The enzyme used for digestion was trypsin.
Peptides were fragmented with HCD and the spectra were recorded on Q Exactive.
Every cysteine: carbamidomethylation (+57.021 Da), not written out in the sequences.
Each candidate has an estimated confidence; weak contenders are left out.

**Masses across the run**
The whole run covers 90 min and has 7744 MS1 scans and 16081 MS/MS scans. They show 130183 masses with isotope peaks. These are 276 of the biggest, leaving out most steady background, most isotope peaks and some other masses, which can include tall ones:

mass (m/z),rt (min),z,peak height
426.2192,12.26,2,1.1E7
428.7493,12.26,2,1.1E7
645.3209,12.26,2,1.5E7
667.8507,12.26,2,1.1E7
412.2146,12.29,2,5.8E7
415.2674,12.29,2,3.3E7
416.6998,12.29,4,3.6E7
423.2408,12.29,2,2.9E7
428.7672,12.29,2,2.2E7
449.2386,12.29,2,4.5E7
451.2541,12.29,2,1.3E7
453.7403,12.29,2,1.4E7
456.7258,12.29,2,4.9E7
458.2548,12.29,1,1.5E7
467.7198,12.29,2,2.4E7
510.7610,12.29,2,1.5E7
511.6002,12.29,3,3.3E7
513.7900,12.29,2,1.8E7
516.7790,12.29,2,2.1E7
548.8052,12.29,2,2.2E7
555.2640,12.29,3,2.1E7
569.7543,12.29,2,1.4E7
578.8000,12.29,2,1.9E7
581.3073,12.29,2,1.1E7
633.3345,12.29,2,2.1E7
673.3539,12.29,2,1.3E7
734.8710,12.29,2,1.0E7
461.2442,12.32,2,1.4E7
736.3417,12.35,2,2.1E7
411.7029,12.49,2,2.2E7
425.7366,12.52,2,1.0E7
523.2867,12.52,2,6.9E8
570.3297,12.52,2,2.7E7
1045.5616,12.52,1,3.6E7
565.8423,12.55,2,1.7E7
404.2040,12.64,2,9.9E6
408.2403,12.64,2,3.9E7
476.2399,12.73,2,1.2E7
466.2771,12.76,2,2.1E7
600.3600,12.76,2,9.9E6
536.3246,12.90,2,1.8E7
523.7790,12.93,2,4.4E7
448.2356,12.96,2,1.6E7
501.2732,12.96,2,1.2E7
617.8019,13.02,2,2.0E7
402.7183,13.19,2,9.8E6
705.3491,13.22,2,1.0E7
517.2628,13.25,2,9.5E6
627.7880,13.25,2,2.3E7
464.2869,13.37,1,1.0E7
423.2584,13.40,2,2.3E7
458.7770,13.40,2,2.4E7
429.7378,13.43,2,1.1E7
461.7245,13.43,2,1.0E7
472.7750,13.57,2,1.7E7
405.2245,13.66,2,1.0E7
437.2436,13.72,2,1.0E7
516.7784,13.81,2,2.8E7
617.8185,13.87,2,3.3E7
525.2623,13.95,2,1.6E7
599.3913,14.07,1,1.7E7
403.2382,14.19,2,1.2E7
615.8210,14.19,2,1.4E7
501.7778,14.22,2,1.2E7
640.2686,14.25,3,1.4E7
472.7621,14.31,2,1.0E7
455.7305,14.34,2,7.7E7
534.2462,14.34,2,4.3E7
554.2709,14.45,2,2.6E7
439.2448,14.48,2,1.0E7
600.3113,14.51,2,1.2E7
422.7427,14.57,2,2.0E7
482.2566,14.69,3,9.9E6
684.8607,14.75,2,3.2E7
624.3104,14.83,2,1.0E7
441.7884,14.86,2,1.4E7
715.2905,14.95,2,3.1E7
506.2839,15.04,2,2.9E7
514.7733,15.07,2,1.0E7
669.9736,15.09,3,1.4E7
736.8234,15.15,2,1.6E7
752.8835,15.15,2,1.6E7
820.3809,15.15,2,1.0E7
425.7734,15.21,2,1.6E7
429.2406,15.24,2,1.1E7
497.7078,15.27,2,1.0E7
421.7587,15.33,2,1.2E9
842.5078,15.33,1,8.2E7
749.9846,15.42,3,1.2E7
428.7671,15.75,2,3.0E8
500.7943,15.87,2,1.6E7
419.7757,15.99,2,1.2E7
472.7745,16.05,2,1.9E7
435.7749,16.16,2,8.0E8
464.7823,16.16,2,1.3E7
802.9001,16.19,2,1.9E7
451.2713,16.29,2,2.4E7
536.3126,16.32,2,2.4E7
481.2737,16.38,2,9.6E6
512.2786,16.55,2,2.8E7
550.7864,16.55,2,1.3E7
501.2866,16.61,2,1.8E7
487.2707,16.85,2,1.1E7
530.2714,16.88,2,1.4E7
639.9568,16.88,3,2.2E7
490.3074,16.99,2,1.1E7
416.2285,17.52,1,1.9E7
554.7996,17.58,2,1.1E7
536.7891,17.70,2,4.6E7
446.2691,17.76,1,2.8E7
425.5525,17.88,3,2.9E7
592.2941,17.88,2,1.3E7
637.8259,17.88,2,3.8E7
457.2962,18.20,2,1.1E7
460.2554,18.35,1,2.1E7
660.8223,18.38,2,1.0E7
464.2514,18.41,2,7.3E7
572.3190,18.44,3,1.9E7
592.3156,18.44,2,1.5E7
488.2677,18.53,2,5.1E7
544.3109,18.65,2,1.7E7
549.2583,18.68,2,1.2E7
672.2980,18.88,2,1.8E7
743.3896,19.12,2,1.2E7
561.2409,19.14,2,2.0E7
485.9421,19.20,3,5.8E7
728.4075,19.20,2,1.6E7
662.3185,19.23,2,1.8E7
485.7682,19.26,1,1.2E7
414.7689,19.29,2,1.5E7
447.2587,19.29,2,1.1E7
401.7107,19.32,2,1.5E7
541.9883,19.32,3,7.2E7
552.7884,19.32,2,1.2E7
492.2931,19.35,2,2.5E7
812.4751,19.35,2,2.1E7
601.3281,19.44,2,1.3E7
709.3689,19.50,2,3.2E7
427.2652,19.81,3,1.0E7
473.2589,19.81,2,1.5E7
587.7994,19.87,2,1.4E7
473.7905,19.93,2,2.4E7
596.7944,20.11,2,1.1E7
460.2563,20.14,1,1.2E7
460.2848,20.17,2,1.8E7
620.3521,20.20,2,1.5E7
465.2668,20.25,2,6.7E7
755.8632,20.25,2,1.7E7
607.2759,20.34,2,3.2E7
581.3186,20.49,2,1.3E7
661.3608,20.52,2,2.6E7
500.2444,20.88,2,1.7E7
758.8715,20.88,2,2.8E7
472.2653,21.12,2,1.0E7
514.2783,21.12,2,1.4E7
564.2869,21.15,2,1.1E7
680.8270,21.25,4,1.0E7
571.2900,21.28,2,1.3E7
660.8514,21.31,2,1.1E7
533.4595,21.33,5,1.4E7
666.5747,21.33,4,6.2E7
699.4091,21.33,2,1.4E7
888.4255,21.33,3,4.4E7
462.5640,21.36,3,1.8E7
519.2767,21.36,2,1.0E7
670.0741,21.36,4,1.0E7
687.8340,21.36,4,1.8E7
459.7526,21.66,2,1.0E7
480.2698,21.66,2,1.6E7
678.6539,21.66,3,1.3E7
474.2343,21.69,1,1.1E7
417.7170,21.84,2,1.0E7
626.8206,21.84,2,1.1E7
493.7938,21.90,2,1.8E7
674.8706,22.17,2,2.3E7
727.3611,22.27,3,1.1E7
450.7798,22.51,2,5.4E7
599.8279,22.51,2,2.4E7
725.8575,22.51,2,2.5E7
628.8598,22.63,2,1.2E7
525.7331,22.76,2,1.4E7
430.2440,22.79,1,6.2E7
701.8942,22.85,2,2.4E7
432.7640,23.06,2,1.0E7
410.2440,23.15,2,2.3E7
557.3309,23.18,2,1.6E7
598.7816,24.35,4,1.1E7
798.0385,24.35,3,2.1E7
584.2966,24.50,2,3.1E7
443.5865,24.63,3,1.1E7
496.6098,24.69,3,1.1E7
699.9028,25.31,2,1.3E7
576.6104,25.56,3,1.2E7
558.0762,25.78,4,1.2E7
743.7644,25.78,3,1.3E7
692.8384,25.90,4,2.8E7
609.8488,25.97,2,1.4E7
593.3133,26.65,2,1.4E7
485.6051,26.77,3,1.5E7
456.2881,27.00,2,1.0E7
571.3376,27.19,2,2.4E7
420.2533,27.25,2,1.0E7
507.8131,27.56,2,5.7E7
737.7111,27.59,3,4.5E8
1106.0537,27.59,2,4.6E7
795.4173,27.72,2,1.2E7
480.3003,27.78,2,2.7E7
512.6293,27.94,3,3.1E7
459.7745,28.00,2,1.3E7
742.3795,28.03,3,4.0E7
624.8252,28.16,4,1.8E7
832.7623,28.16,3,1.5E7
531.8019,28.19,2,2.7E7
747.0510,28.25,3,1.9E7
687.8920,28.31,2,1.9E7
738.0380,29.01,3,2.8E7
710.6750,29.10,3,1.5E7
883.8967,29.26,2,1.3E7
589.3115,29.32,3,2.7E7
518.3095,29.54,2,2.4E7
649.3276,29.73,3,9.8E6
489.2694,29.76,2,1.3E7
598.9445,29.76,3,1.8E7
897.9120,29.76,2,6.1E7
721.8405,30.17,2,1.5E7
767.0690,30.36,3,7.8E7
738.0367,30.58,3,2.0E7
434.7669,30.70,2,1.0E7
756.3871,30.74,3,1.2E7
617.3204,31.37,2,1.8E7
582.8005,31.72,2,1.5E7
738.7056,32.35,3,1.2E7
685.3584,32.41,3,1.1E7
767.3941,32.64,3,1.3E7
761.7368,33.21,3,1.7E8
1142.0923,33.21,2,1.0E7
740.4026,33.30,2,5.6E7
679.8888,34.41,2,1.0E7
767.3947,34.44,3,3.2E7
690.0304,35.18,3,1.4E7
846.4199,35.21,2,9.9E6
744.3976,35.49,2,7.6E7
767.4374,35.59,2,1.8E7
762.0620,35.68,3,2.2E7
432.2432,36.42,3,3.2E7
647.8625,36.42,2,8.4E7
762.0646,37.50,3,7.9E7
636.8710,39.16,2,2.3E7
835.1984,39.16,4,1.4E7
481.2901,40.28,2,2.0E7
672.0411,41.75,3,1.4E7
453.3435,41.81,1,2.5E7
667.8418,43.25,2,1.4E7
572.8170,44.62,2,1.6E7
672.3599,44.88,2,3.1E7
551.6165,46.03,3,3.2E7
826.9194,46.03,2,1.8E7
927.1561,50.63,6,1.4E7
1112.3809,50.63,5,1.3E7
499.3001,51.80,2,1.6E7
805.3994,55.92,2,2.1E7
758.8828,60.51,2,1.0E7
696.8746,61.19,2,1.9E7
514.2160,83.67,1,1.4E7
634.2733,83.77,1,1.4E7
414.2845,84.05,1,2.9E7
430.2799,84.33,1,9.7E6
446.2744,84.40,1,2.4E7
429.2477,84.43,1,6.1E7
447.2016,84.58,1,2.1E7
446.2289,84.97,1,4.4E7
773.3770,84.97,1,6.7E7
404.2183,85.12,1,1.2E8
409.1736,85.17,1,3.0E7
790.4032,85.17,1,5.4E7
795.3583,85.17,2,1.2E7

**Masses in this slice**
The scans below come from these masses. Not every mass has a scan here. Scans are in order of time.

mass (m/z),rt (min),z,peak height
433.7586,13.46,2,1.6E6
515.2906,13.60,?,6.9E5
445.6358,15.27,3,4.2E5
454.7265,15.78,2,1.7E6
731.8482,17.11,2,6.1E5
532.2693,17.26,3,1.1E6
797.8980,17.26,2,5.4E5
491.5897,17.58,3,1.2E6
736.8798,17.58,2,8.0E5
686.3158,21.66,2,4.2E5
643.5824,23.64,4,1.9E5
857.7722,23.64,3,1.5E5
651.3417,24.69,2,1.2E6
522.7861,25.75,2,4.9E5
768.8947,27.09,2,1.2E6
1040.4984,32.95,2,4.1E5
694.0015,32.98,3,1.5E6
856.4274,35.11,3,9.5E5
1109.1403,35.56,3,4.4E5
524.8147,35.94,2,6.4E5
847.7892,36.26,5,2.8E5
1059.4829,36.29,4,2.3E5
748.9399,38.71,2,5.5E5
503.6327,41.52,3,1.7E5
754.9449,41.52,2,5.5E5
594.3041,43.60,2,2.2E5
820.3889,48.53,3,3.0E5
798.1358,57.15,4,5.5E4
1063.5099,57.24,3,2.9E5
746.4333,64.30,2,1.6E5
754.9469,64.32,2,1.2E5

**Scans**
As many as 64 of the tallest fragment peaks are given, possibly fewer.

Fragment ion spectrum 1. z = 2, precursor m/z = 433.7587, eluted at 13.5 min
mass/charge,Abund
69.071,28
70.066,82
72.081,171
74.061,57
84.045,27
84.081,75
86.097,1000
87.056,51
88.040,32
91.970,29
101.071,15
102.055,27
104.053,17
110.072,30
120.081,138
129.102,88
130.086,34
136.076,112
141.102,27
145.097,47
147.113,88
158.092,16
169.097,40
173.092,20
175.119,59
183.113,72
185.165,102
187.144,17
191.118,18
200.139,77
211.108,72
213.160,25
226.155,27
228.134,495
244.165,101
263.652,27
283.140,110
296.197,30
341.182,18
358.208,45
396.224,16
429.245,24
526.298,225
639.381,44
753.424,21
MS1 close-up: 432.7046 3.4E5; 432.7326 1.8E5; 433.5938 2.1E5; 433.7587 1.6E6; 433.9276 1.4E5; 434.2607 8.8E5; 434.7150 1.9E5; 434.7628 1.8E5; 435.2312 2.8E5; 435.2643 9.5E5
Explained peaks:
- imm. L/I, 86.097
- b2, 228.134
- y5, 526.298
- PAN internal, 283.140
- y2, 244.165
- y1-H2O, 129.102
- y1, 147.113
- imm. P, 70.066
- a2, 200.139
- imm. K-NH3, 84.081
- b2-NH3, 211.108
- imm. N, 87.056
- y3, 358.208
- y6, 639.381
- PA internal, 169.097
- y1-NH3, 130.086
- y5++, 263.652
- PA-CO internal, 141.102
- y2-H2O, 226.155
- y4, 429.245
- y7, 753.424
- y3-NH3, 341.182
- NIPA internal, 396.224
Likeliest peptide: INIPANPK (confidence 0.99)

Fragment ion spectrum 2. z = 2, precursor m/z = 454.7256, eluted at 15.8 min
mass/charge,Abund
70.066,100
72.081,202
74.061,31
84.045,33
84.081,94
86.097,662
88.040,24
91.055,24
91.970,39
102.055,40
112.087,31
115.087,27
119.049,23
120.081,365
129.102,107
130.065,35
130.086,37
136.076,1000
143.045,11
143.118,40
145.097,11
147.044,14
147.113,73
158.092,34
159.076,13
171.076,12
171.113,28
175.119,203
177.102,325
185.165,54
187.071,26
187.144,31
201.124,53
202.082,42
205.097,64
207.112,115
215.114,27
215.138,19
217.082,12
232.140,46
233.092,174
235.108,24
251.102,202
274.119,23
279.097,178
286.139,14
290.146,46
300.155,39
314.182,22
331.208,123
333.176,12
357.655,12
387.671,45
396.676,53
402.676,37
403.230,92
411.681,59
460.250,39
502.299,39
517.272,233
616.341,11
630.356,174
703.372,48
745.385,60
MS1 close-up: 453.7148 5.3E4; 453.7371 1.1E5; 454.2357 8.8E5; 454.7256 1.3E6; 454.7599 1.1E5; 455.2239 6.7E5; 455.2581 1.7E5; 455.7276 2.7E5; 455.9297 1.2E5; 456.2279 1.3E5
Explained peaks:
- imm. Y, 136.076
- imm. L/I, 86.097
- y5, 517.272
- y1, 175.119
- imm. V, 72.081
- a2, 251.102
- b2, 279.097
- y6, 630.356
- y3, 331.208
- y7, 745.385
- y2, 232.140
- LG-CO internal, 143.118
- imm. E, 102.055
- LGE internal, 300.155
- y4, 460.250
- y1-NH3, 158.092
- imm. E-H2O, 84.045
- imm. R-NH3, 112.087
- LG internal, 171.113
- y2-NH3, 215.114
- GE internal, 187.071
- imm. D, 88.040
- y3-NH3, 314.182
- DLG internal, 286.139
- GE-CO internal, 159.076
Likeliest peptide: YDLGEVGR (confidence 0.90)

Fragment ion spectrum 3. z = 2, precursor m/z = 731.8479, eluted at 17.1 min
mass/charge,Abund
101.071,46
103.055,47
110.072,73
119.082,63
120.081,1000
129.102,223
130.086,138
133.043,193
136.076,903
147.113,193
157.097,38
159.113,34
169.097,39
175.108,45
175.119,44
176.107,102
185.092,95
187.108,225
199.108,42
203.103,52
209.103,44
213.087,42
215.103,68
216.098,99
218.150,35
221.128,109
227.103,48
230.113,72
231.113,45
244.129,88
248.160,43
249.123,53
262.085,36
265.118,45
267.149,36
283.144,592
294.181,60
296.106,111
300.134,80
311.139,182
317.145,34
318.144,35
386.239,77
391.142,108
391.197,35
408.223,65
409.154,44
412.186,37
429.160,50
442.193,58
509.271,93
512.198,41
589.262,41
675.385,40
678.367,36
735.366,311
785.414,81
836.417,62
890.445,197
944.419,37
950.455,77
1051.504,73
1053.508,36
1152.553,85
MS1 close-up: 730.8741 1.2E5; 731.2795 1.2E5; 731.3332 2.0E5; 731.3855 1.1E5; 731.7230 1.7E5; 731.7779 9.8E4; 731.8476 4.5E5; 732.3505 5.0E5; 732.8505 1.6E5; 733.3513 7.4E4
Explained peaks:
- imm. F, 120.081
- imm. Y, 136.076
- a2, 283.144
- y6, 735.366
- y1-H2O, 129.102
- y1, 147.113
- b2, 311.139
- y1-NH3, 130.086
- TN internal, 216.098
- TT-H2O internal, 185.092
- y4, 509.271
- y10, 1152.553
- y8, 950.455
- y9, 1051.504
- y3, 408.223
- y7, 836.417
- y2, 294.181
- NTPE internal, 442.193
- TT internal, 203.103
- PE internal, 227.103
- TT-CO internal, 175.108
- YT internal, 265.118
- TP internal, 199.108
- PETNF internal, 589.262
- b3, 412.186
- y3-NH3, 391.197
- TTN internal, 317.145
Likeliest peptide: FYTTNTPETNFK (confidence 0.99)

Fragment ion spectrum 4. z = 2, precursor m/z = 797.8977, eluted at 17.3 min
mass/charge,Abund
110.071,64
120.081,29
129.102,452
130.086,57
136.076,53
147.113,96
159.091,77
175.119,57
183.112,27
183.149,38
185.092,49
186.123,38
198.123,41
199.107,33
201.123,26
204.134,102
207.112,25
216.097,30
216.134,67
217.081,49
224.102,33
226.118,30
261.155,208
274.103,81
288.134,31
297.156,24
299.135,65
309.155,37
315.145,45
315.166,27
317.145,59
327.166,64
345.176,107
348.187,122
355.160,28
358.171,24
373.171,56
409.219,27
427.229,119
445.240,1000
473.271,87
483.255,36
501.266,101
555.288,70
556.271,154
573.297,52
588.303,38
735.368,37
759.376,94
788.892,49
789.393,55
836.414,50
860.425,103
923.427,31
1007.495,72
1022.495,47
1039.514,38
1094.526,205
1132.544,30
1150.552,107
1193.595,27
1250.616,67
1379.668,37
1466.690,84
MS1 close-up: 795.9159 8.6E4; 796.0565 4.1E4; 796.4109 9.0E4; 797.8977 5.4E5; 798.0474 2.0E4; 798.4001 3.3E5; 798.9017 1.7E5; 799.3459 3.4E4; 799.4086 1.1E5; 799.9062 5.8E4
Explained peaks:
- y5, 445.240
- y1-H2O, 129.102
- y3, 261.155
- y10, 1094.526
- y6-NH3, 556.271
- y4, 348.187
- y5-H2O, 427.229
- b10, 1150.552
- b3, 345.176
- y8, 860.425
- y2, 204.134
- b5, 501.266
- y1, 147.113
- y7, 759.376
- a5, 473.271
- y14, 1466.690
- SEG internal, 274.103
- imm. W, 159.091
- y9, 1007.495
- y6-H2O, 555.288
- b2, 216.134
- y12, 1250.616
- PSGG internal, 299.135
- b3-H2O, 327.166
- y1-NH3, 130.086
- SEGV internal, 373.171
- p-H2O++ M+1, 789.393
- y6, 573.297
- b8, 836.414
- SE internal, 217.081
- p-H2O++, 788.892
- PS internal, 185.092
- b9, 1022.495
- WQ internal, 315.145
- b2-H2O, 198.123
- y2-H2O, 186.123
- b6, 588.303
- y13, 1379.668
- b7, 735.368
- b5-H2O, 483.255
- b2-NH3, 199.107
- TW internal, 288.134
- QP internal, 226.118
- b10-H2O, 1132.544
- imm. F, 120.081
- y11, 1193.595
Likeliest peptide: KSEGVSFTWQPSGGK (confidence 0.99)

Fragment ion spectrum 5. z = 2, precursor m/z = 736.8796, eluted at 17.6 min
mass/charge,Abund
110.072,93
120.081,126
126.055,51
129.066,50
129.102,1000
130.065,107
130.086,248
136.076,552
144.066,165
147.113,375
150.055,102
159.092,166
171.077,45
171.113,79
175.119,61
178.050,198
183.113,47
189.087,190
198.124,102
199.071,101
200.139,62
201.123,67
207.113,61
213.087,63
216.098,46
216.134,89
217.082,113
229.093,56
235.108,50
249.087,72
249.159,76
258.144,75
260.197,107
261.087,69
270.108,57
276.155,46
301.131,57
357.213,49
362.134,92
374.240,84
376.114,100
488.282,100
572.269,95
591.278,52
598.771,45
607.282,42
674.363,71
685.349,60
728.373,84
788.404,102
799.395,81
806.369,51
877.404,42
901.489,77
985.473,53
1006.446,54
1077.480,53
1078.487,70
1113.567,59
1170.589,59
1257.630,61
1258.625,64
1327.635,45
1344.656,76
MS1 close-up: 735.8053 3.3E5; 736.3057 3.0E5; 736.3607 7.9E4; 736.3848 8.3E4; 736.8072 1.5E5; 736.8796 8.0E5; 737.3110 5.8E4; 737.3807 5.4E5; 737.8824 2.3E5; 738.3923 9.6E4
Explained peaks:
- y1-H2O, 129.102
- y1, 147.113
- y1-NH3, 130.086
- imm. W, 159.092
- y2, 260.197
- b2-H2O, 198.124
- y6, 788.404
- y4, 488.282
- b6, 572.269
- b2, 216.134
- y3, 374.240
- b8, 799.395
- y7, 901.489
- y12, 1344.656
- y5, 674.363
- y11 M+1, 1258.625
- y11, 1257.630
- b7, 685.349
- y9, 1113.567
- y10, 1170.589
- GPD internal, 270.108
- b9, 985.473
- y3-NH3, 357.213
- b11-NH3++, 598.771
- y12-NH3, 1327.635
- b11++, 607.282
Likeliest peptide: KSSGPDLNWNNLK (confidence 0.99)

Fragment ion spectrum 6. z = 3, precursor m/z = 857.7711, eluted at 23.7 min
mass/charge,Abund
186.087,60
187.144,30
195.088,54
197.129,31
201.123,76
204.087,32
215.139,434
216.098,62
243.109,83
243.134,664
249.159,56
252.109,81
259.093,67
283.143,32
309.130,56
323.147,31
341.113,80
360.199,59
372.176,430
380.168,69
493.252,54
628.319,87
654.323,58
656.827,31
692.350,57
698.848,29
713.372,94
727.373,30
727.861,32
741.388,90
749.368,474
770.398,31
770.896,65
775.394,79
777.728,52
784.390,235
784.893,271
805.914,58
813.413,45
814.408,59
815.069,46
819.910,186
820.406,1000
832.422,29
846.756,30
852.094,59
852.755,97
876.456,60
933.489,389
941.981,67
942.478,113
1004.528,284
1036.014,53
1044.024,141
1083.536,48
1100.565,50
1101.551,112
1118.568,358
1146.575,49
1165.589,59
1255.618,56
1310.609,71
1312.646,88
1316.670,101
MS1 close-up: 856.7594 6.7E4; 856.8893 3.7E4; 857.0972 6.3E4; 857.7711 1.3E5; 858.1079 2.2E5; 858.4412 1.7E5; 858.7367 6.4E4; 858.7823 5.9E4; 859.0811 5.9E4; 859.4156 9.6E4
Explained peaks:
- y8, 820.406
- b2, 243.134
- y7, 749.368
- a2, 215.139
- b3, 372.176
- y9, 933.489
- y11, 1118.568
- y10, 1004.528
- b14++ M+1, 784.893
- b14++, 784.390
- b15++, 819.910
- y20++, 1044.024
- y18++ M+1, 942.478
- y11-NH3, 1101.551
- b12, 1316.670
- y14++, 713.372
- y13, 1312.646
- y12++, 628.319
- HN internal, 252.109
- b14-H2O++, 775.394
- GHNA internal, 380.168
- y18++, 941.981
- EE internal, 259.093
- b16++, 876.456
- NA internal, 186.087
- p-NH3+++, 852.094
- y3, 360.199
- y6, 692.350
- y12, 1255.618
- GHN internal, 309.130
- GH internal, 195.088
- y21++, 1100.565
- b10, 1146.575
- y16++, 813.413
- HNA internal, 323.147
- y13++, 656.827
- b13++, 727.373
Likeliest peptide: LEELGFKEEALGHNAIAGGFQGQR (confidence 0.99)

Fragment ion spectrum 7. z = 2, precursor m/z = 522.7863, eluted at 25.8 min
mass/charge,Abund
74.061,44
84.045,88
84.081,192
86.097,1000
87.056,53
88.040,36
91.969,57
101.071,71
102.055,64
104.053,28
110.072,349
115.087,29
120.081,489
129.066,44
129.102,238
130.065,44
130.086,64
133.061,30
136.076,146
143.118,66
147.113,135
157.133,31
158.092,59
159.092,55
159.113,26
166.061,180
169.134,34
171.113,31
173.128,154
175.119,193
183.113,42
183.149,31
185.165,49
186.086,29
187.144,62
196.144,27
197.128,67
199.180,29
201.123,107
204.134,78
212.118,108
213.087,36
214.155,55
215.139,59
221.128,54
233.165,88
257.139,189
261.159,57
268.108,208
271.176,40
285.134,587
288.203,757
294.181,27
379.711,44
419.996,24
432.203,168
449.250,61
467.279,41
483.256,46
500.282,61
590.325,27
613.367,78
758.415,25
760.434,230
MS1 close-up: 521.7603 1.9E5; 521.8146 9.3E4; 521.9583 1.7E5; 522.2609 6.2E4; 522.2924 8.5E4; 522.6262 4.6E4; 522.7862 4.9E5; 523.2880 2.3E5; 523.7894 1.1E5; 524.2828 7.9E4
Explained peaks:
- imm. L/I, 86.097
- y2, 288.203
- b2, 285.134
- imm. F, 120.081
- imm. H, 110.072
- y6, 760.434
- y1, 175.119
- a2, 257.139
- b3, 432.203
- FL-CO internal, 233.165
- y5, 613.367
- y7++, 449.250
- y4, 500.282
- y1-NH3, 158.092
- FL internal, 261.159
- y4-NH3, 483.256
- y2-NH3, 271.176
- imm. D, 88.040
- PD internal, 213.087
Likeliest peptide: FHFLPDLR (confidence 0.99)

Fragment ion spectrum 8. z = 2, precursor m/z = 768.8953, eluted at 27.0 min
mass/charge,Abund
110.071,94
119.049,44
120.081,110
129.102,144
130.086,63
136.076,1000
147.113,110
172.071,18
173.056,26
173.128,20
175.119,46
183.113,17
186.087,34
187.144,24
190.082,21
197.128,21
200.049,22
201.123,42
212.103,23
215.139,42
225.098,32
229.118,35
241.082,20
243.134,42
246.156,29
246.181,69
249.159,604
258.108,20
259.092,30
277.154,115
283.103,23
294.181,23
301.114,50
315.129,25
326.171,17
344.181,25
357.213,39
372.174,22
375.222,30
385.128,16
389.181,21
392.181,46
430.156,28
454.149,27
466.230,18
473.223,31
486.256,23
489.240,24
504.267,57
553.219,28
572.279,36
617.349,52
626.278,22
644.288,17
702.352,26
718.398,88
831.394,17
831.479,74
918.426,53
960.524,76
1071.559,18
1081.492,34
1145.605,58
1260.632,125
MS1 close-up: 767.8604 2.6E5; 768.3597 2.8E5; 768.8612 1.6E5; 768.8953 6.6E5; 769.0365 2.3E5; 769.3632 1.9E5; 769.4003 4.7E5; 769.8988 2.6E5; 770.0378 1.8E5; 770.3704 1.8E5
Explained peaks:
- imm. Y, 136.076
- a2, 249.159
- y1-H2O, 129.102
- y11, 1260.632
- b2, 277.154
- y1, 147.113
- y6, 718.398
- y8, 960.524
- y7, 831.479
- y1-NH3, 130.086
- y10, 1145.605
- y4, 504.267
- y5, 617.349
- DGQ internal, 301.114
- b3, 392.181
- LT internal, 215.139
- EL internal, 243.134
- LD-CO internal, 201.123
- LD internal, 229.118
- GQ internal, 186.087
- DGQE internal, 430.156
- DG internal, 173.056
- GQE internal, 315.129
- ELT internal, 344.181
- LT-CO internal, 187.144
- y4-H2O, 486.256
- LT-H2O internal, 197.128
- QE internal, 258.108
- y9-NH3, 1071.559
- ELT-H2O internal, 326.171
Likeliest peptide: YLDGQELTIDEIK (confidence 0.98)

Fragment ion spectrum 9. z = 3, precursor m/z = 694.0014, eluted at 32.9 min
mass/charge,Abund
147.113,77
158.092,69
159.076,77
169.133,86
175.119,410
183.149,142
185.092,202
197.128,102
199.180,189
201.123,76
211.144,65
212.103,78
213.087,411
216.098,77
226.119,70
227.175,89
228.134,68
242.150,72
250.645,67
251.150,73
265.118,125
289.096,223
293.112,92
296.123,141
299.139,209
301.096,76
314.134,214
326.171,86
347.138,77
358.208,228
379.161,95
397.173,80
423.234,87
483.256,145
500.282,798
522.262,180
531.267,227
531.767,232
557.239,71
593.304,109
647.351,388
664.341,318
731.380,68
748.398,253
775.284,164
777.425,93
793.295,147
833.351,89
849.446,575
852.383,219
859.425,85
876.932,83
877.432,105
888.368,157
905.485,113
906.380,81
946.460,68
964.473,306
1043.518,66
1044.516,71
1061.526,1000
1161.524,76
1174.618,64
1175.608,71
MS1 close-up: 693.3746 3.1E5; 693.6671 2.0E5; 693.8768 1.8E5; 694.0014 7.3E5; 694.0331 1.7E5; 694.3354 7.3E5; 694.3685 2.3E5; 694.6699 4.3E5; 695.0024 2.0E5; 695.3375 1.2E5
Explained peaks:
- y9, 1061.526
- y4, 500.282
- y7, 849.446
- PD internal, 213.087
- y1, 175.119
- y5, 647.351
- y8, 964.473
- y6, 748.398
- y9++ M+1, 531.767
- y9++, 531.267
- CQ internal, 289.096
- PDT internal, 314.134
- PD-CO internal, 185.092
- IL-CO internal, 199.180
- y9-H2O++, 522.262
- b7-H2O, 775.284
- b8-H2O, 888.368
- b7, 793.295
- y4-NH3, 483.256
- LP-CO internal, 183.149
- PDT-H2O internal, 296.123
- PV internal, 197.128
- IL internal, 227.175
- LPD internal, 326.171
- PV-CO internal, 169.133
- b8, 906.380
- CSV internal, 347.138
- b2, 159.076
- b3-H2O, 301.096
- y9-H2O M+1, 1044.516
- y1-NH3, 158.092
- y8-H2O, 946.460
- y4++, 250.645
- y9-H2O, 1043.518
- LP internal, 211.144
- y10, 1174.618
Likeliest peptide: GTCQCSVILPDTTFPVER (confidence 0.99)

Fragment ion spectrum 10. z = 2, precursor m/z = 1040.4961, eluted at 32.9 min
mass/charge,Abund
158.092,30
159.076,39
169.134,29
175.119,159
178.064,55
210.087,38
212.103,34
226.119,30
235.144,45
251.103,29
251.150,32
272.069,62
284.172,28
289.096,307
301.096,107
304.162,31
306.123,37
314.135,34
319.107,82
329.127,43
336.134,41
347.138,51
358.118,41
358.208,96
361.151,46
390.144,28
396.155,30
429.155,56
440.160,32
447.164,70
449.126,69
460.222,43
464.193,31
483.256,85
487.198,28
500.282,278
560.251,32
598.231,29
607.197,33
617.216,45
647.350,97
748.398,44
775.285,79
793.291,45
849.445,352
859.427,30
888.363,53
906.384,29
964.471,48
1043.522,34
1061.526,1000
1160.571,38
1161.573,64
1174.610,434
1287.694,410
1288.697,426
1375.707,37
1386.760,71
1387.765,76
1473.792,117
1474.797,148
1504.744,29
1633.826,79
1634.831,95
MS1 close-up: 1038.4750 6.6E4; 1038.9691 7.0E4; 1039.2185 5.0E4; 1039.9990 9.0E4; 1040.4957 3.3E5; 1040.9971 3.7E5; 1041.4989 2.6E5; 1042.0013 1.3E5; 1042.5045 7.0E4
The same neutral mass as scan 9, at another charge and at about the same time. Shared peaks include scan 9's y1, y4, y5, y6, y7, y8, y9 and y10.
Explained peaks:
- y9, 1061.526
- y10, 1174.610
- y11 M+1, 1288.697
- y11, 1287.694
- y7, 849.445
- CQ internal, 289.096
- y4, 500.282
- y1, 175.119
- y13 M+1, 1474.797
- y13, 1473.792
- b3-H2O, 301.096
- y5, 647.350
- y14 M+1, 1634.831
- y4-NH3, 483.256
- b3, 319.107
- y14, 1633.826
- b7-H2O, 775.285
- y12 M+1, 1387.765
- y12, 1386.760
- b4, 447.164
- CQC internal, 449.126
- b4-H2O, 429.155
- b8-H2O, 888.363
- CSV internal, 347.138
- y8, 964.471
- b7, 793.291
- y6, 748.398
- CSVI internal, 460.222
- CSV-H2O internal, 329.127
- b2, 159.076
- PDT internal, 314.135
- y9-H2O, 1043.522
- b5, 607.197
- y2, 304.162
- y1-NH3, 158.092
- b8, 906.384
- TCQ internal, 390.144
Likeliest peptide: GTCQCSVILPDTTFPVER (confidence 0.99)

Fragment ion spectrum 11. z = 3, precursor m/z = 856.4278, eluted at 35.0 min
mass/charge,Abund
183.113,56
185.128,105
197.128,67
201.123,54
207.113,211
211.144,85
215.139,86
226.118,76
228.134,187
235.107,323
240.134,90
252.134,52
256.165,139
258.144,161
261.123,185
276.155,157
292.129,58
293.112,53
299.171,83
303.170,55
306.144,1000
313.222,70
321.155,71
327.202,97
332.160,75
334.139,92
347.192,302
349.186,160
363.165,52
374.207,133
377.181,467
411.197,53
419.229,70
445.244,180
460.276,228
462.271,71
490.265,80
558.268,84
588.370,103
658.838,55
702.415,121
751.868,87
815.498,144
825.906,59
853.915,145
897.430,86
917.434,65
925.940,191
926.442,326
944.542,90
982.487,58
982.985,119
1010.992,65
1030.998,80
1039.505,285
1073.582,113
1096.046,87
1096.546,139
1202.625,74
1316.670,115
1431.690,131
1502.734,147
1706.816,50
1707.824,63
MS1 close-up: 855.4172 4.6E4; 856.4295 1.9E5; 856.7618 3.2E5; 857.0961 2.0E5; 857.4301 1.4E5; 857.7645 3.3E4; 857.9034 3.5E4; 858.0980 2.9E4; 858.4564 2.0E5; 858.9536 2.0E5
Explained peaks:
- b3, 306.144
- b4, 377.181
- y17++ M+1, 926.442
- AY internal, 235.107
- y3, 347.192
- y20++, 1039.505
- y4, 460.276
- AY-CO internal, 207.113
- y17++, 925.940
- LN internal, 228.134
- y2-H2O, 258.144
- a4, 349.186
- y2, 276.155
- y13, 1502.734
- y15++, 853.915
- y7, 815.498
- y21++ M+1, 1096.546
- y12, 1431.690
- y6, 702.415
- y18++ M+1, 982.985
- y11, 1316.670
- y9, 1073.582
- AL internal, 185.128
- y5, 588.370
- FAD internal, 334.139
- y8, 944.542
- y21++, 1096.046
- y13++, 751.868
- y16++, 897.430
- ALGG internal, 299.171
- b5, 490.265
- y20-NH3++, 1030.998
- y10, 1202.625
- a5, 462.271
- KLA internal, 313.222
- AYAL internal, 419.229
- y19++, 1010.992
- y17-NH3++, 917.434
- y15 M+1, 1707.824
- SGF internal, 292.129
- y18++, 982.487
- y11++, 658.838
- SGFA internal, 363.165
- y15, 1706.816
Likeliest peptide: AAYALGGLGSGFADNEEELNKLAEK (confidence 0.98)

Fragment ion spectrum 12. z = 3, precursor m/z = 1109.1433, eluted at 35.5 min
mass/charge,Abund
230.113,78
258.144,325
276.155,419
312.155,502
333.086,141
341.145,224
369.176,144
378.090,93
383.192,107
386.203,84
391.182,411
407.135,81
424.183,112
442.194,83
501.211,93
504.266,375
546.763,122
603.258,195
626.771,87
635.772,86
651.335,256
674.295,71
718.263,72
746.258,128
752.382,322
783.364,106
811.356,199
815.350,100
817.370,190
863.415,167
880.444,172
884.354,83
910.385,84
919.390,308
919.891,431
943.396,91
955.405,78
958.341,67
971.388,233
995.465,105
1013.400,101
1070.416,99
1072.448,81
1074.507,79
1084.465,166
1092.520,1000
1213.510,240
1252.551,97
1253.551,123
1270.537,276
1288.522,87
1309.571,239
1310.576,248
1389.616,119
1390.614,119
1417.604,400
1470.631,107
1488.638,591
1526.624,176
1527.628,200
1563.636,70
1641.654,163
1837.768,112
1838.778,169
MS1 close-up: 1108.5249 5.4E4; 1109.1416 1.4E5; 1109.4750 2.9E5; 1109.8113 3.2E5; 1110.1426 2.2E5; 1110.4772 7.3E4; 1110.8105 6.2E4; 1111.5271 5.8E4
Explained peaks:
- y9, 1092.520
- b14, 1488.638
- PVD internal, 312.155
- y16++ M+1, 919.891
- y2, 276.155
- y3, 391.182
- b13, 1417.604
- y4, 504.266
- y2-H2O, 258.144
- y6, 752.382
- y16++, 919.390
- b12, 1270.537
- y5, 651.335
- y11 M+1, 1310.576
- b11, 1213.510
- y11, 1309.571
- b9, 971.388
- PDQ internal, 341.145
- y13 M+1, 1527.628
- b8, 811.356
- b6, 603.258
- y13, 1526.624
- y7, 880.444
- y16 M+1, 1838.778
- y7-NH3, 863.415
- b10, 1084.465
- y14, 1641.654
- PVDG internal, 369.176
- DGC internal, 333.086
- y10 M+1, 1253.551
- y9++, 546.763
- a13 M+1, 1390.614
- a13, 1389.616
- y16, 1837.768
- APVD internal, 383.192
- b14-H2O, 1470.631
- a8, 783.364
- y8, 995.465
- y10, 1252.551
- CGC internal, 378.090
- a9, 943.396
- b12++, 635.772
- y16-H2O++, 910.385
- PDQT internal, 442.194
- y9-H2O, 1074.507
- QT internal, 230.113
- b7, 674.295
Likeliest peptide: SLSEADAHCLEGFAPVDGCGCPDQTFLDEK (confidence 0.99)

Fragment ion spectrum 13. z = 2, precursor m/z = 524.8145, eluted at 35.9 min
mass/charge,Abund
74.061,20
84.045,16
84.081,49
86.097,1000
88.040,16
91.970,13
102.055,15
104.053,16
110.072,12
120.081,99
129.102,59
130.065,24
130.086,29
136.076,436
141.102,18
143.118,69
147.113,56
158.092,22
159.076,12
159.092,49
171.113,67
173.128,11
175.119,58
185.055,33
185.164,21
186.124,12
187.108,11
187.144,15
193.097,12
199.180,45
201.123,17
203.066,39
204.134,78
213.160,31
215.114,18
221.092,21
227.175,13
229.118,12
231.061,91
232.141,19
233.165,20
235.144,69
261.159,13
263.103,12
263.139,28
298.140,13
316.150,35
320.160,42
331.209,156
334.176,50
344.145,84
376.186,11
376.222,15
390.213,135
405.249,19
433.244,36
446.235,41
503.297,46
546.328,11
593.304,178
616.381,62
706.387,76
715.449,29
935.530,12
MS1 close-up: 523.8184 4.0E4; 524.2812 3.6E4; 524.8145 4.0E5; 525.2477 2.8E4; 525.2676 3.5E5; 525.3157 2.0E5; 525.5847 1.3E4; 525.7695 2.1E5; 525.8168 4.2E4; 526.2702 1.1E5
Explained peaks:
- imm. L/I, 86.097
- imm. Y, 136.076
- y3, 390.213
- y2, 204.134
- YV-CO internal, 235.144
- a2, 143.118
- b2, 171.113
- y5, 616.381
- y1-H2O, 129.102
- y1, 147.113
- b3, 334.176
- imm. W, 159.092
- imm. K-NH3, 84.081
- y4, 503.297
- LI-CO internal, 199.180
- GYV internal, 320.160
- b4, 433.244
- VL internal, 213.160
- y1-NH3, 130.086
- y6, 715.449
- YV internal, 263.139
- GY internal, 221.092
- VL-CO internal, 185.164
- a4, 405.249
- YVL internal, 376.222
- LI internal, 227.175
- GY-CO internal, 193.097
- y8, 935.530
- y2-H2O, 186.124
- b5, 546.328
- y2-NH3, 187.108
Likeliest peptide: LGYVLIWGK (confidence 0.99)

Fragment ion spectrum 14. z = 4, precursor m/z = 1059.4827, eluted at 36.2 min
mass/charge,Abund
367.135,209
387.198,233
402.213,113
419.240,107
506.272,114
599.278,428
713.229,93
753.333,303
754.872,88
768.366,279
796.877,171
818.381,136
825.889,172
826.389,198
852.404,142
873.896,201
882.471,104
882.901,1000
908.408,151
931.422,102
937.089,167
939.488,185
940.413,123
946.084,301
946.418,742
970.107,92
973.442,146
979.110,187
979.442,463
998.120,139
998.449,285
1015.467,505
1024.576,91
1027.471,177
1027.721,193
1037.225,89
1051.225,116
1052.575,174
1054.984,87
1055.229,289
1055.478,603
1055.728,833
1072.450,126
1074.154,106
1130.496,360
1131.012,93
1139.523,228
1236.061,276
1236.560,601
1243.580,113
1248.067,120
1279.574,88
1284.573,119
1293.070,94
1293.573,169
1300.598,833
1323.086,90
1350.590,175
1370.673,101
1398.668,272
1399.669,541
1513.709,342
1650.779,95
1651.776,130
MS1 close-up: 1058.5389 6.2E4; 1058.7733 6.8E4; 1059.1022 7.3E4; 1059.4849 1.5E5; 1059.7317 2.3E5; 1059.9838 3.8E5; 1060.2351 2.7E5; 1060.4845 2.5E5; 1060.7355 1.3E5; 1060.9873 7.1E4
Explained peaks:
- b17++, 882.901
- p-NH3++++ M+2, 1055.728
- y11, 1300.598
- y25+++, 946.418
- p-NH3++++ M+1, 1055.478
- y21++ M+1, 1236.560
- y12, 1399.669
- y8, 1015.467
- y16++, 979.442
- b5, 599.278
- y9, 1130.496
- y13, 1513.709
- y6, 753.333
- b26+++, 946.084
- p-NH3++++, 1055.229
- y8-NH3, 998.449
- b14++, 768.366
- y21++, 1236.061
- b13, 1398.668
- b3, 387.198
- b22++, 1139.523
- HGGD internal, 367.135
- b17-H2O++, 873.896
- y14++ M+1, 826.389
- b27+++, 979.110
- b9, 939.488
- y24++, 1350.590
- b10, 1052.575
- y14++, 825.889
- b15++, 796.877
- y22++, 1293.573
- b19-NH3++, 973.442
- y7, 852.404
- b28+++, 998.120
- y14 M+1, 1651.776
- y4, 506.272
- y10, 1243.580
- y3-NH3, 402.213
- y3, 419.240
- b30+++, 1074.154
- b8, 882.471
- b18++, 931.422
- a13, 1370.673
- y14, 1650.779
- b24++, 1293.070
- b22-NH3++, 1131.012
- a10, 1024.576
- p-H2O++++, 1054.984
Likeliest peptide: ETRPDLGLGICGEHGGDPTSVEFCHNVGLDYVSCSPFR (confidence 0.99)

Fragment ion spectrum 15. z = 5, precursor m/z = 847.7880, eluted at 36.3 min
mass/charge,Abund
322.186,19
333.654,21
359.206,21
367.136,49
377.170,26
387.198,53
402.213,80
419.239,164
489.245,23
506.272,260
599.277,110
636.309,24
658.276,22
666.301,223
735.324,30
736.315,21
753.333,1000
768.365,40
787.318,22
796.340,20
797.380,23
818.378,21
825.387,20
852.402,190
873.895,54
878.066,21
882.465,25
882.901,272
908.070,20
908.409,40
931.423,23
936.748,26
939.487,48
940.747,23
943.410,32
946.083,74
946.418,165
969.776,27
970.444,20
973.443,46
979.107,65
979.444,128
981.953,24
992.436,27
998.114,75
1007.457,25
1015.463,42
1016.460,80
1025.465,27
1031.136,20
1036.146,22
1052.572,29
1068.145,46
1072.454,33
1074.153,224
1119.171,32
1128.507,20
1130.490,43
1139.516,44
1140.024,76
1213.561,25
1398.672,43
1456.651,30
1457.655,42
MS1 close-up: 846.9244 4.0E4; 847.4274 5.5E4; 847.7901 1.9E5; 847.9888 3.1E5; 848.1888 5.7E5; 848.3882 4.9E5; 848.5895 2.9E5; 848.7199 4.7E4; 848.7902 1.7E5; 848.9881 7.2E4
The same neutral mass as scan 14, in a different charge state and at about the same time. Shared peaks include that scan's y3, y4, y6, y7, y8, y9, y16++ and y25+++.
Explained peaks:
- y6, 753.333
- b17++, 882.901
- y4, 506.272
- b30+++, 1074.153
- y5, 666.301
- y7, 852.402
- y25+++, 946.418
- y3, 419.239
- y16++, 979.444
- b5, 599.277
- b20-H2O++, 1016.460
- y3-NH3, 402.213
- b22++ M+1, 1140.024
- b28+++, 998.114
- b26+++, 946.083
- b27+++, 979.107
- b17-H2O++, 873.895
- b3, 387.198
- HGGD internal, 367.136
- b9, 939.487
- b19-NH3++, 973.443
- b22++, 1139.516
- b13, 1398.672
- y9, 1130.490
- y8, 1015.463
- b14++, 768.365
- b25+++ M+1, 908.409
- y6-H2O, 735.324
- b10, 1052.572
- b20++, 1025.465
- y6++, 377.170
- b8, 882.465
- b19++, 981.953
- b18++, 931.423
- y4-NH3, 489.245
- a3, 359.206
- y5++, 333.654
- b31+++, 1128.507
- b16++, 825.387
- b25+++, 908.070
- y2, 322.186
Likeliest peptide: ETRPDLGLGICGEHGGDPTSVEFCHNVGLDYVSCSPFR (confidence 0.99)

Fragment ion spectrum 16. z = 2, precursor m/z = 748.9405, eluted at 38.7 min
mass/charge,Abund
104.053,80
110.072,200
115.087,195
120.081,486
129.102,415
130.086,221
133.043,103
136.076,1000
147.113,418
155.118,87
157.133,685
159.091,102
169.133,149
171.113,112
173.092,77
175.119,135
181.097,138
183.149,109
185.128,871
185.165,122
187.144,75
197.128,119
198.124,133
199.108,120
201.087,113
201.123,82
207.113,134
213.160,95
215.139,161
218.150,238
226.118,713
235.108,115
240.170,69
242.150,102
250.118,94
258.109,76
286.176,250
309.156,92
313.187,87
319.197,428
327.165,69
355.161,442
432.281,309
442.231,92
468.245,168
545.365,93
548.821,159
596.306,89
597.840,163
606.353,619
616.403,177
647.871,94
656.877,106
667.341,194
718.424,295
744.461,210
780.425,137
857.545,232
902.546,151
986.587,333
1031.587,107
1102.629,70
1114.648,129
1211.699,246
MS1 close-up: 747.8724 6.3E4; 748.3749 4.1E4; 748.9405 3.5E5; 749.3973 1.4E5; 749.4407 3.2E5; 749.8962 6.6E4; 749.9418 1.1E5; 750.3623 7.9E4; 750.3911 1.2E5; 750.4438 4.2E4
Explained peaks: -
Likeliest peptide: not identified

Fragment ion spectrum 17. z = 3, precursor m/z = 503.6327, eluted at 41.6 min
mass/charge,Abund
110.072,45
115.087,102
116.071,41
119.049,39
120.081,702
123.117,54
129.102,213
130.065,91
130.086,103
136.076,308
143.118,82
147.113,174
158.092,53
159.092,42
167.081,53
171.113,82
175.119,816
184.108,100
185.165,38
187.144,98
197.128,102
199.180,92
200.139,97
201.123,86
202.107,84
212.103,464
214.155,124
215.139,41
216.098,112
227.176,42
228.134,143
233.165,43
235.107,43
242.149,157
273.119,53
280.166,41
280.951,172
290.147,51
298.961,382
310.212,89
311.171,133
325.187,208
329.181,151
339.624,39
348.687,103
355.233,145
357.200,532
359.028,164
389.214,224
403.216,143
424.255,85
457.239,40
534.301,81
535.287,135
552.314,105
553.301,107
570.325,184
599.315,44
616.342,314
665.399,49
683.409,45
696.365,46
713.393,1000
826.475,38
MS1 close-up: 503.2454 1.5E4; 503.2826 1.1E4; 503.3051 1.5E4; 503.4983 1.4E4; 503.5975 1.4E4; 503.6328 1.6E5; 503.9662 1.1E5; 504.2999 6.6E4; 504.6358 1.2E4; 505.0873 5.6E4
Explained peaks:
- y6, 713.393
- y1, 175.119
- y6++, 357.200
- PN internal, 212.103
- y5, 616.342
- y3, 389.214
- IPN internal, 325.187
- b5, 570.325
- b2, 242.149
- INT internal, 329.181
- b3, 355.233
- IN internal, 228.134
- INT-H2O internal, 311.171
- a2, 214.155
- NT internal, 216.098
- b5-NH3, 553.301
- b5-H2O, 552.314
- y6-NH3++, 348.687
- TL-H2O internal, 197.128
- PN-CO internal, 184.108
- TL-CO internal, 187.144
- IN-CO internal, 200.139
- LI-CO internal, 199.180
- PNIV internal, 424.255
- y2-NH3, 273.119
- y1-NH3, 158.092
- y2, 290.147
- b6-H2O, 665.399
- y6-NH3, 696.365
- b6, 683.409
- y5-NH3, 599.315
- LI internal, 227.176
- TL internal, 215.139
- y7, 826.475
Likeliest peptide: QLINTLIPNIVDR (confidence 0.99)

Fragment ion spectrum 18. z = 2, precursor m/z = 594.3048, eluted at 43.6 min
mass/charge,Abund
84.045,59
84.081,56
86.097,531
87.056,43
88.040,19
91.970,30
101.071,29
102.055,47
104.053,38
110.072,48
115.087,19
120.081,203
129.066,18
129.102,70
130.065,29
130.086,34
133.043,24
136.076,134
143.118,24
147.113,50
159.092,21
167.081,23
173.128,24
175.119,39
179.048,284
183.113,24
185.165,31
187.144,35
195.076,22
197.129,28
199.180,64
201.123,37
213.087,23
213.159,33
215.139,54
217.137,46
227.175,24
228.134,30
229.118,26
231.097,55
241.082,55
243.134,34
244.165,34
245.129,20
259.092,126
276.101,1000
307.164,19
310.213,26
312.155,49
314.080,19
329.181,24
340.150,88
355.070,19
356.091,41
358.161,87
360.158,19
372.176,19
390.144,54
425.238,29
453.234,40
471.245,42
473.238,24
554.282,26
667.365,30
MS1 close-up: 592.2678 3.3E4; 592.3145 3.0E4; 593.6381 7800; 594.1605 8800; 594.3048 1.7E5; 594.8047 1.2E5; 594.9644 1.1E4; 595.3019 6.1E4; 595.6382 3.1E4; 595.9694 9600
Explained peaks:
- y2, 276.101
- imm. L/I, 86.097
- y1, 179.048
- b2, 259.092
- b3-H2O, 340.150
- b3, 358.161
- LL-CO internal, 199.180
- imm. E-H2O, 84.045
- a2, 231.097
- b2-H2O, 241.082
- y3, 390.144
- LT internal, 215.139
- a1, 102.055
- imm. N, 87.056
- b4, 471.245
- b4-H2O, 453.234
- EV-CO internal, 201.123
- LT-CO internal, 187.144
- VL internal, 213.159
- VL-CO internal, 185.165
- b6-H2O, 667.365
- LN internal, 228.134
- LT-H2O internal, 197.129
- EV internal, 229.118
- TLN internal, 329.181
- LL internal, 227.175
- imm. C(cam), 133.043
Likeliest peptide: EEVLLTLNPC (confidence 0.85)

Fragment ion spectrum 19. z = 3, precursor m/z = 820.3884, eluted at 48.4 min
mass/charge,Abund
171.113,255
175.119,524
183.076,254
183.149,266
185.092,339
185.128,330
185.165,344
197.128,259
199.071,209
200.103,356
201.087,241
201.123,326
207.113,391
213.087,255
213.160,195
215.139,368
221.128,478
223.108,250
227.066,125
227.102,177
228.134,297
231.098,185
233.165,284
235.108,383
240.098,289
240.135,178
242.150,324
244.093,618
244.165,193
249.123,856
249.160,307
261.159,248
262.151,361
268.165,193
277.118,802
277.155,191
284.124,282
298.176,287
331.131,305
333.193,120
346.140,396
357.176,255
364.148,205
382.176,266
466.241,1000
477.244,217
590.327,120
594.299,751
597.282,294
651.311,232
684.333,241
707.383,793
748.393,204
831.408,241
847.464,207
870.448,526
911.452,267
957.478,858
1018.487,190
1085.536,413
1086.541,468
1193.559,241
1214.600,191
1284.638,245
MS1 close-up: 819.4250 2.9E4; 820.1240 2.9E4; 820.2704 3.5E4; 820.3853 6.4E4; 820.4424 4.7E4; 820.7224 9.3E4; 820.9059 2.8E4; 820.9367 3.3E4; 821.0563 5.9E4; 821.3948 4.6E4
Explained peaks: -
Likeliest peptide: no confident match

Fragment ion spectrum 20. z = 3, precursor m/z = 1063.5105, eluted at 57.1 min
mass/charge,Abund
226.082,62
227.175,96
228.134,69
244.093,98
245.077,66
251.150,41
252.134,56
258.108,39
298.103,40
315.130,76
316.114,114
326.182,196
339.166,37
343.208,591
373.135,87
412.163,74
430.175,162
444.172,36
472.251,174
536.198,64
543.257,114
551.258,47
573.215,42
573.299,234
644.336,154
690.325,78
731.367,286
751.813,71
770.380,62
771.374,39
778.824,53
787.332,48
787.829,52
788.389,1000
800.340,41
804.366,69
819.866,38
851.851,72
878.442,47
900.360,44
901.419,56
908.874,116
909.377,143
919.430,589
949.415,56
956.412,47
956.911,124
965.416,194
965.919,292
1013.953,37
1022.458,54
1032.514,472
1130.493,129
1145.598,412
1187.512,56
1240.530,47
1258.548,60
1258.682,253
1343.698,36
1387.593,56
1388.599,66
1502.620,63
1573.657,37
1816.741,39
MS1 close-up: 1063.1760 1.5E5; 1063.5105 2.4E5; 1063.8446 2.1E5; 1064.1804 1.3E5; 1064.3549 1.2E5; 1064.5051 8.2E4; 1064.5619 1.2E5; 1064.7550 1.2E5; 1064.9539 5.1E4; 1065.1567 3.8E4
Explained peaks:
- y8, 788.389
- y3, 343.208
- y9, 919.430
- y10, 1032.514
- y11, 1145.598
- b16++ M+1, 965.919
- y7, 731.367
- y12, 1258.682
- y5, 573.299
- y3-NH3, 326.182
- b16++, 965.416
- y4, 472.251
- b3, 430.175
- y6, 644.336
- b15++ M+1, 909.377
- b8, 1130.493
- b16-NH3++, 956.911
- b15++, 908.874
- AED internal, 316.114
- b4, 543.257
- EN internal, 244.093
- II internal, 227.175
- GAED internal, 373.135
- b5, 690.325
- AEN internal, 315.130
- b3-H2O, 412.163
- b14++, 851.851
- b12++, 751.813
- NI internal, 228.134
- b6, 804.366
- b11 M+1, 1388.599
- ED internal, 245.077
- b12, 1502.620
- y8-H2O, 770.380
- EN-H2O internal, 226.082
- b10, 1258.548
- b11, 1387.593
- b9, 1187.512
- b7-H2O, 949.415
- y9-H2O, 901.419
- b13-NH3++, 778.824
- b13++ M+1, 787.829
- b13++, 787.332
- b16-H2O++, 956.412
- b10-H2O, 1240.530
- b15-NH3++, 900.360
- HL internal, 251.150
- AED-H2O internal, 298.103
- GAE internal, 258.108
- b15, 1816.741
- b13, 1573.657
Likeliest peptide: EYHLFNYYGAEDAENIIILMGSATEPAR via the M+1 peak (confidence 0.99)

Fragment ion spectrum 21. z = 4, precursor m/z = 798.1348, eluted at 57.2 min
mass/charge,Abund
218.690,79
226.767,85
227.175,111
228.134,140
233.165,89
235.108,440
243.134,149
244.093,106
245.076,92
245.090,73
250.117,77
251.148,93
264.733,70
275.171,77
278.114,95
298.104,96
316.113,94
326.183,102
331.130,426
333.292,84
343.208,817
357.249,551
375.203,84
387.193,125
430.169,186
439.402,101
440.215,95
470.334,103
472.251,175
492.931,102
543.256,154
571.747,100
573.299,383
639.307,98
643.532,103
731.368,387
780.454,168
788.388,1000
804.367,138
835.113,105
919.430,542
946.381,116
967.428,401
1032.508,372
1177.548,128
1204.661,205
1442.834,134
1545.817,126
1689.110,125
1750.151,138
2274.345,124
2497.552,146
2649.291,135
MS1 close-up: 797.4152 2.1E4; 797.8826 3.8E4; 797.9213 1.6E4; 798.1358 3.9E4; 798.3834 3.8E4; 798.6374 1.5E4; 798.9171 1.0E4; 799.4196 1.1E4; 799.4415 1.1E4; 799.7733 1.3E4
Explained peaks:
- y8, 788.388
- y3, 343.208
- y9, 919.430
- b7, 967.428
- y7, 731.368
- y5, 573.299
- y10, 1032.508
- b3, 430.169
- y4, 472.251
- b4, 543.256
- NI internal, 228.134
- b6, 804.367
- II internal, 227.175
- EN internal, 244.093
- y3-NH3, 326.183
- AED-H2O internal, 298.104
- NY internal, 278.114
- AED internal, 316.113
- HL internal, 251.148
- ED internal, 245.076
- LFN internal, 375.203
- NY-CO internal, 250.117
Likeliest peptide: EYHLFNYYGAEDAENIIILMGSATEPAR via the M+2 peak (confidence 0.85)

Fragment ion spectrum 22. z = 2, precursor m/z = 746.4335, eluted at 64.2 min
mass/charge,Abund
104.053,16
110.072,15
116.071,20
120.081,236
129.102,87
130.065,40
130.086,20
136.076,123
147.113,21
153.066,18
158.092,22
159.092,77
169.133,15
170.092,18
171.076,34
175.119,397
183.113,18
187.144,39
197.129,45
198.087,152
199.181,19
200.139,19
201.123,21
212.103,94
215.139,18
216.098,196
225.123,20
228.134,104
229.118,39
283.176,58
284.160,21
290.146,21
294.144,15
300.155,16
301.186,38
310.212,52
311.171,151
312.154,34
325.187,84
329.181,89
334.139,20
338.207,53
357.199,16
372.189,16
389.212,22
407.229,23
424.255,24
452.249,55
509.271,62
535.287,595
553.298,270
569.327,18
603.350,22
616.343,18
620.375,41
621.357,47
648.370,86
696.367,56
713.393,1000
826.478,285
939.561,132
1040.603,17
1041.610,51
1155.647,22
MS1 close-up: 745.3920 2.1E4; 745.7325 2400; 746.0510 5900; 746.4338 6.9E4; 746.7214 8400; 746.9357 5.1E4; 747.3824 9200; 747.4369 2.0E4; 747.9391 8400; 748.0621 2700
Relative to scan 17, this peptide measures about 17.02 Da lighter. Shared peaks include scan 17's y1, y2, y3, y5, y6, y6++ and y7. Shifted by that mass: scan 17's b2 to 225.123, b3 to 338.207, b5 to 553.298.
Explained peaks:
- y6, 713.393
- b5-H2O, 535.287
- y1, 175.119
- y7, 826.478
- b5, 553.298
- NT internal, 216.098
- NT-H2O internal, 198.087
- INT-H2O internal, 311.171
- y8, 939.561
- IN internal, 228.134
- PN internal, 212.103
- INT internal, 329.181
- b6-H2O, 648.370
- IPN internal, 325.187
- y6-NH3, 696.367
- b4, 452.249
- b3, 338.207
- a3, 310.212
- a2, 197.129
- TL-CO internal, 187.144
- a4, 424.255
- y3, 389.212
- y1-NH3, 158.092
- y2, 290.146
- b2, 225.123
- IN-CO internal, 200.139
- y5, 616.343
- TL internal, 215.139
- y9, 1040.603
- y3-NH3, 372.189
- y6++, 357.199
Likeliest peptide: (-17.03)-QLINTLIPNIVDR (confidence 0.99)

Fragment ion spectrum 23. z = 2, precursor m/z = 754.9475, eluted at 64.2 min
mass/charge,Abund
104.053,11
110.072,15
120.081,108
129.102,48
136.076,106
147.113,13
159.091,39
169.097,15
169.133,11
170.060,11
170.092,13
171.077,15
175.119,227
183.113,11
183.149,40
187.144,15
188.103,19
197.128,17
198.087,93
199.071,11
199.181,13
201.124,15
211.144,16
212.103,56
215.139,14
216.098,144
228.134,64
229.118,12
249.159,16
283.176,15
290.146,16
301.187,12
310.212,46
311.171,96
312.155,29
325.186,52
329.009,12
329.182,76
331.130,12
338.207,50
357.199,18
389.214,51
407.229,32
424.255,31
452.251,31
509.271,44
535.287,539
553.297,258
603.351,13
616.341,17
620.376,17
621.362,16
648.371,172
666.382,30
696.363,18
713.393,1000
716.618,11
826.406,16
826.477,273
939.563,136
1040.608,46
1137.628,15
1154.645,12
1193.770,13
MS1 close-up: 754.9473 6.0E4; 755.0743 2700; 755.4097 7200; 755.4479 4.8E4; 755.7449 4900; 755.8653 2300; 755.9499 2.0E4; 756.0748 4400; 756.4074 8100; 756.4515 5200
The same neutral mass as scan 17, at another charge, but 23 min later. Shared peaks include scan 17's y1, y2, y3, y5, y6, y6++ and y7.
Explained peaks:
- y6, 713.393
- y7, 826.477
- b5-NH3, 553.297
- y1, 175.119
- NT internal, 216.098
- y8, 939.563
- INT-H2O internal, 311.171
- NT-H2O internal, 198.087
- INT internal, 329.182
- IN internal, 228.134
- PN internal, 212.103
- IPN internal, 325.186
- y3, 389.214
- b3-NH3, 338.207
- y9, 1040.608
- IP-CO internal, 183.149
- b4-NH3, 452.251
- PNIV internal, 424.255
- b6-NH3, 666.382
- NT-CO internal, 188.103
- y6-NH3, 696.363
- y6++, 357.199
- y5, 616.341
- TL-H2O internal, 197.128
- y2, 290.146
- IP internal, 211.144
- y10-NH3, 1137.628
- TL-CO internal, 187.144
- TL internal, 215.139
- y10, 1154.645
Likeliest peptide: QLINTLIPNIVDR (confidence 0.99)

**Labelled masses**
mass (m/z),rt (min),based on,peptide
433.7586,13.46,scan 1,INIPANPK
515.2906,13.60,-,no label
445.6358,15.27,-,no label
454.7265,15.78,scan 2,YDLGEVGR
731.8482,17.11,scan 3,FYTTNTPETNFK
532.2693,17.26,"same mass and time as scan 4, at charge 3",KSEGVSFTWQPSGGK
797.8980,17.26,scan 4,KSEGVSFTWQPSGGK
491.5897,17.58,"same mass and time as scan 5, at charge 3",KSSGPDLNWNNLK
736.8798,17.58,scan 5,KSSGPDLNWNNLK
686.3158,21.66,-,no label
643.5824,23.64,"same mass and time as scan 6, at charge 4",LEELGFKEEALGHNAIAGGFQGQR
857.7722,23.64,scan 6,LEELGFKEEALGHNAIAGGFQGQR
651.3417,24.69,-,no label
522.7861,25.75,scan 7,FHFLPDLR
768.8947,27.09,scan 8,YLDGQELTIDEIK
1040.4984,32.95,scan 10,GTCQCSVILPDTTFPVER
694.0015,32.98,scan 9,GTCQCSVILPDTTFPVER
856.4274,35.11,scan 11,AAYALGGLGSGFADNEEELNKLAEK
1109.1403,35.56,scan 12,SLSEADAHCLEGFAPVDGCGCPDQTFLDEK
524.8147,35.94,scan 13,LGYVLIWGK
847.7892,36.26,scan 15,ETRPDLGLGICGEHGGDPTSVEFCHNVGLDYVSCSPFR
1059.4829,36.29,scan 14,ETRPDLGLGICGEHGGDPTSVEFCHNVGLDYVSCSPFR
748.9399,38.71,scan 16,no label
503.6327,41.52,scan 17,QLINTLIPNIVDR
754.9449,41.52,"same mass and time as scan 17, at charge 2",QLINTLIPNIVDR
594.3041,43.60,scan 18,EEVLLTLNPC
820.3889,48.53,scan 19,no label
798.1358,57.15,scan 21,EYHLFNYYGAEDAENIIILMGSATEPAR via the M+2 peak
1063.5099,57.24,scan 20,EYHLFNYYGAEDAENIIILMGSATEPAR via the M+1 peak
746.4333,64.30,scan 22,(-17.03)-QLINTLIPNIVDR
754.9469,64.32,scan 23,QLINTLIPNIVDR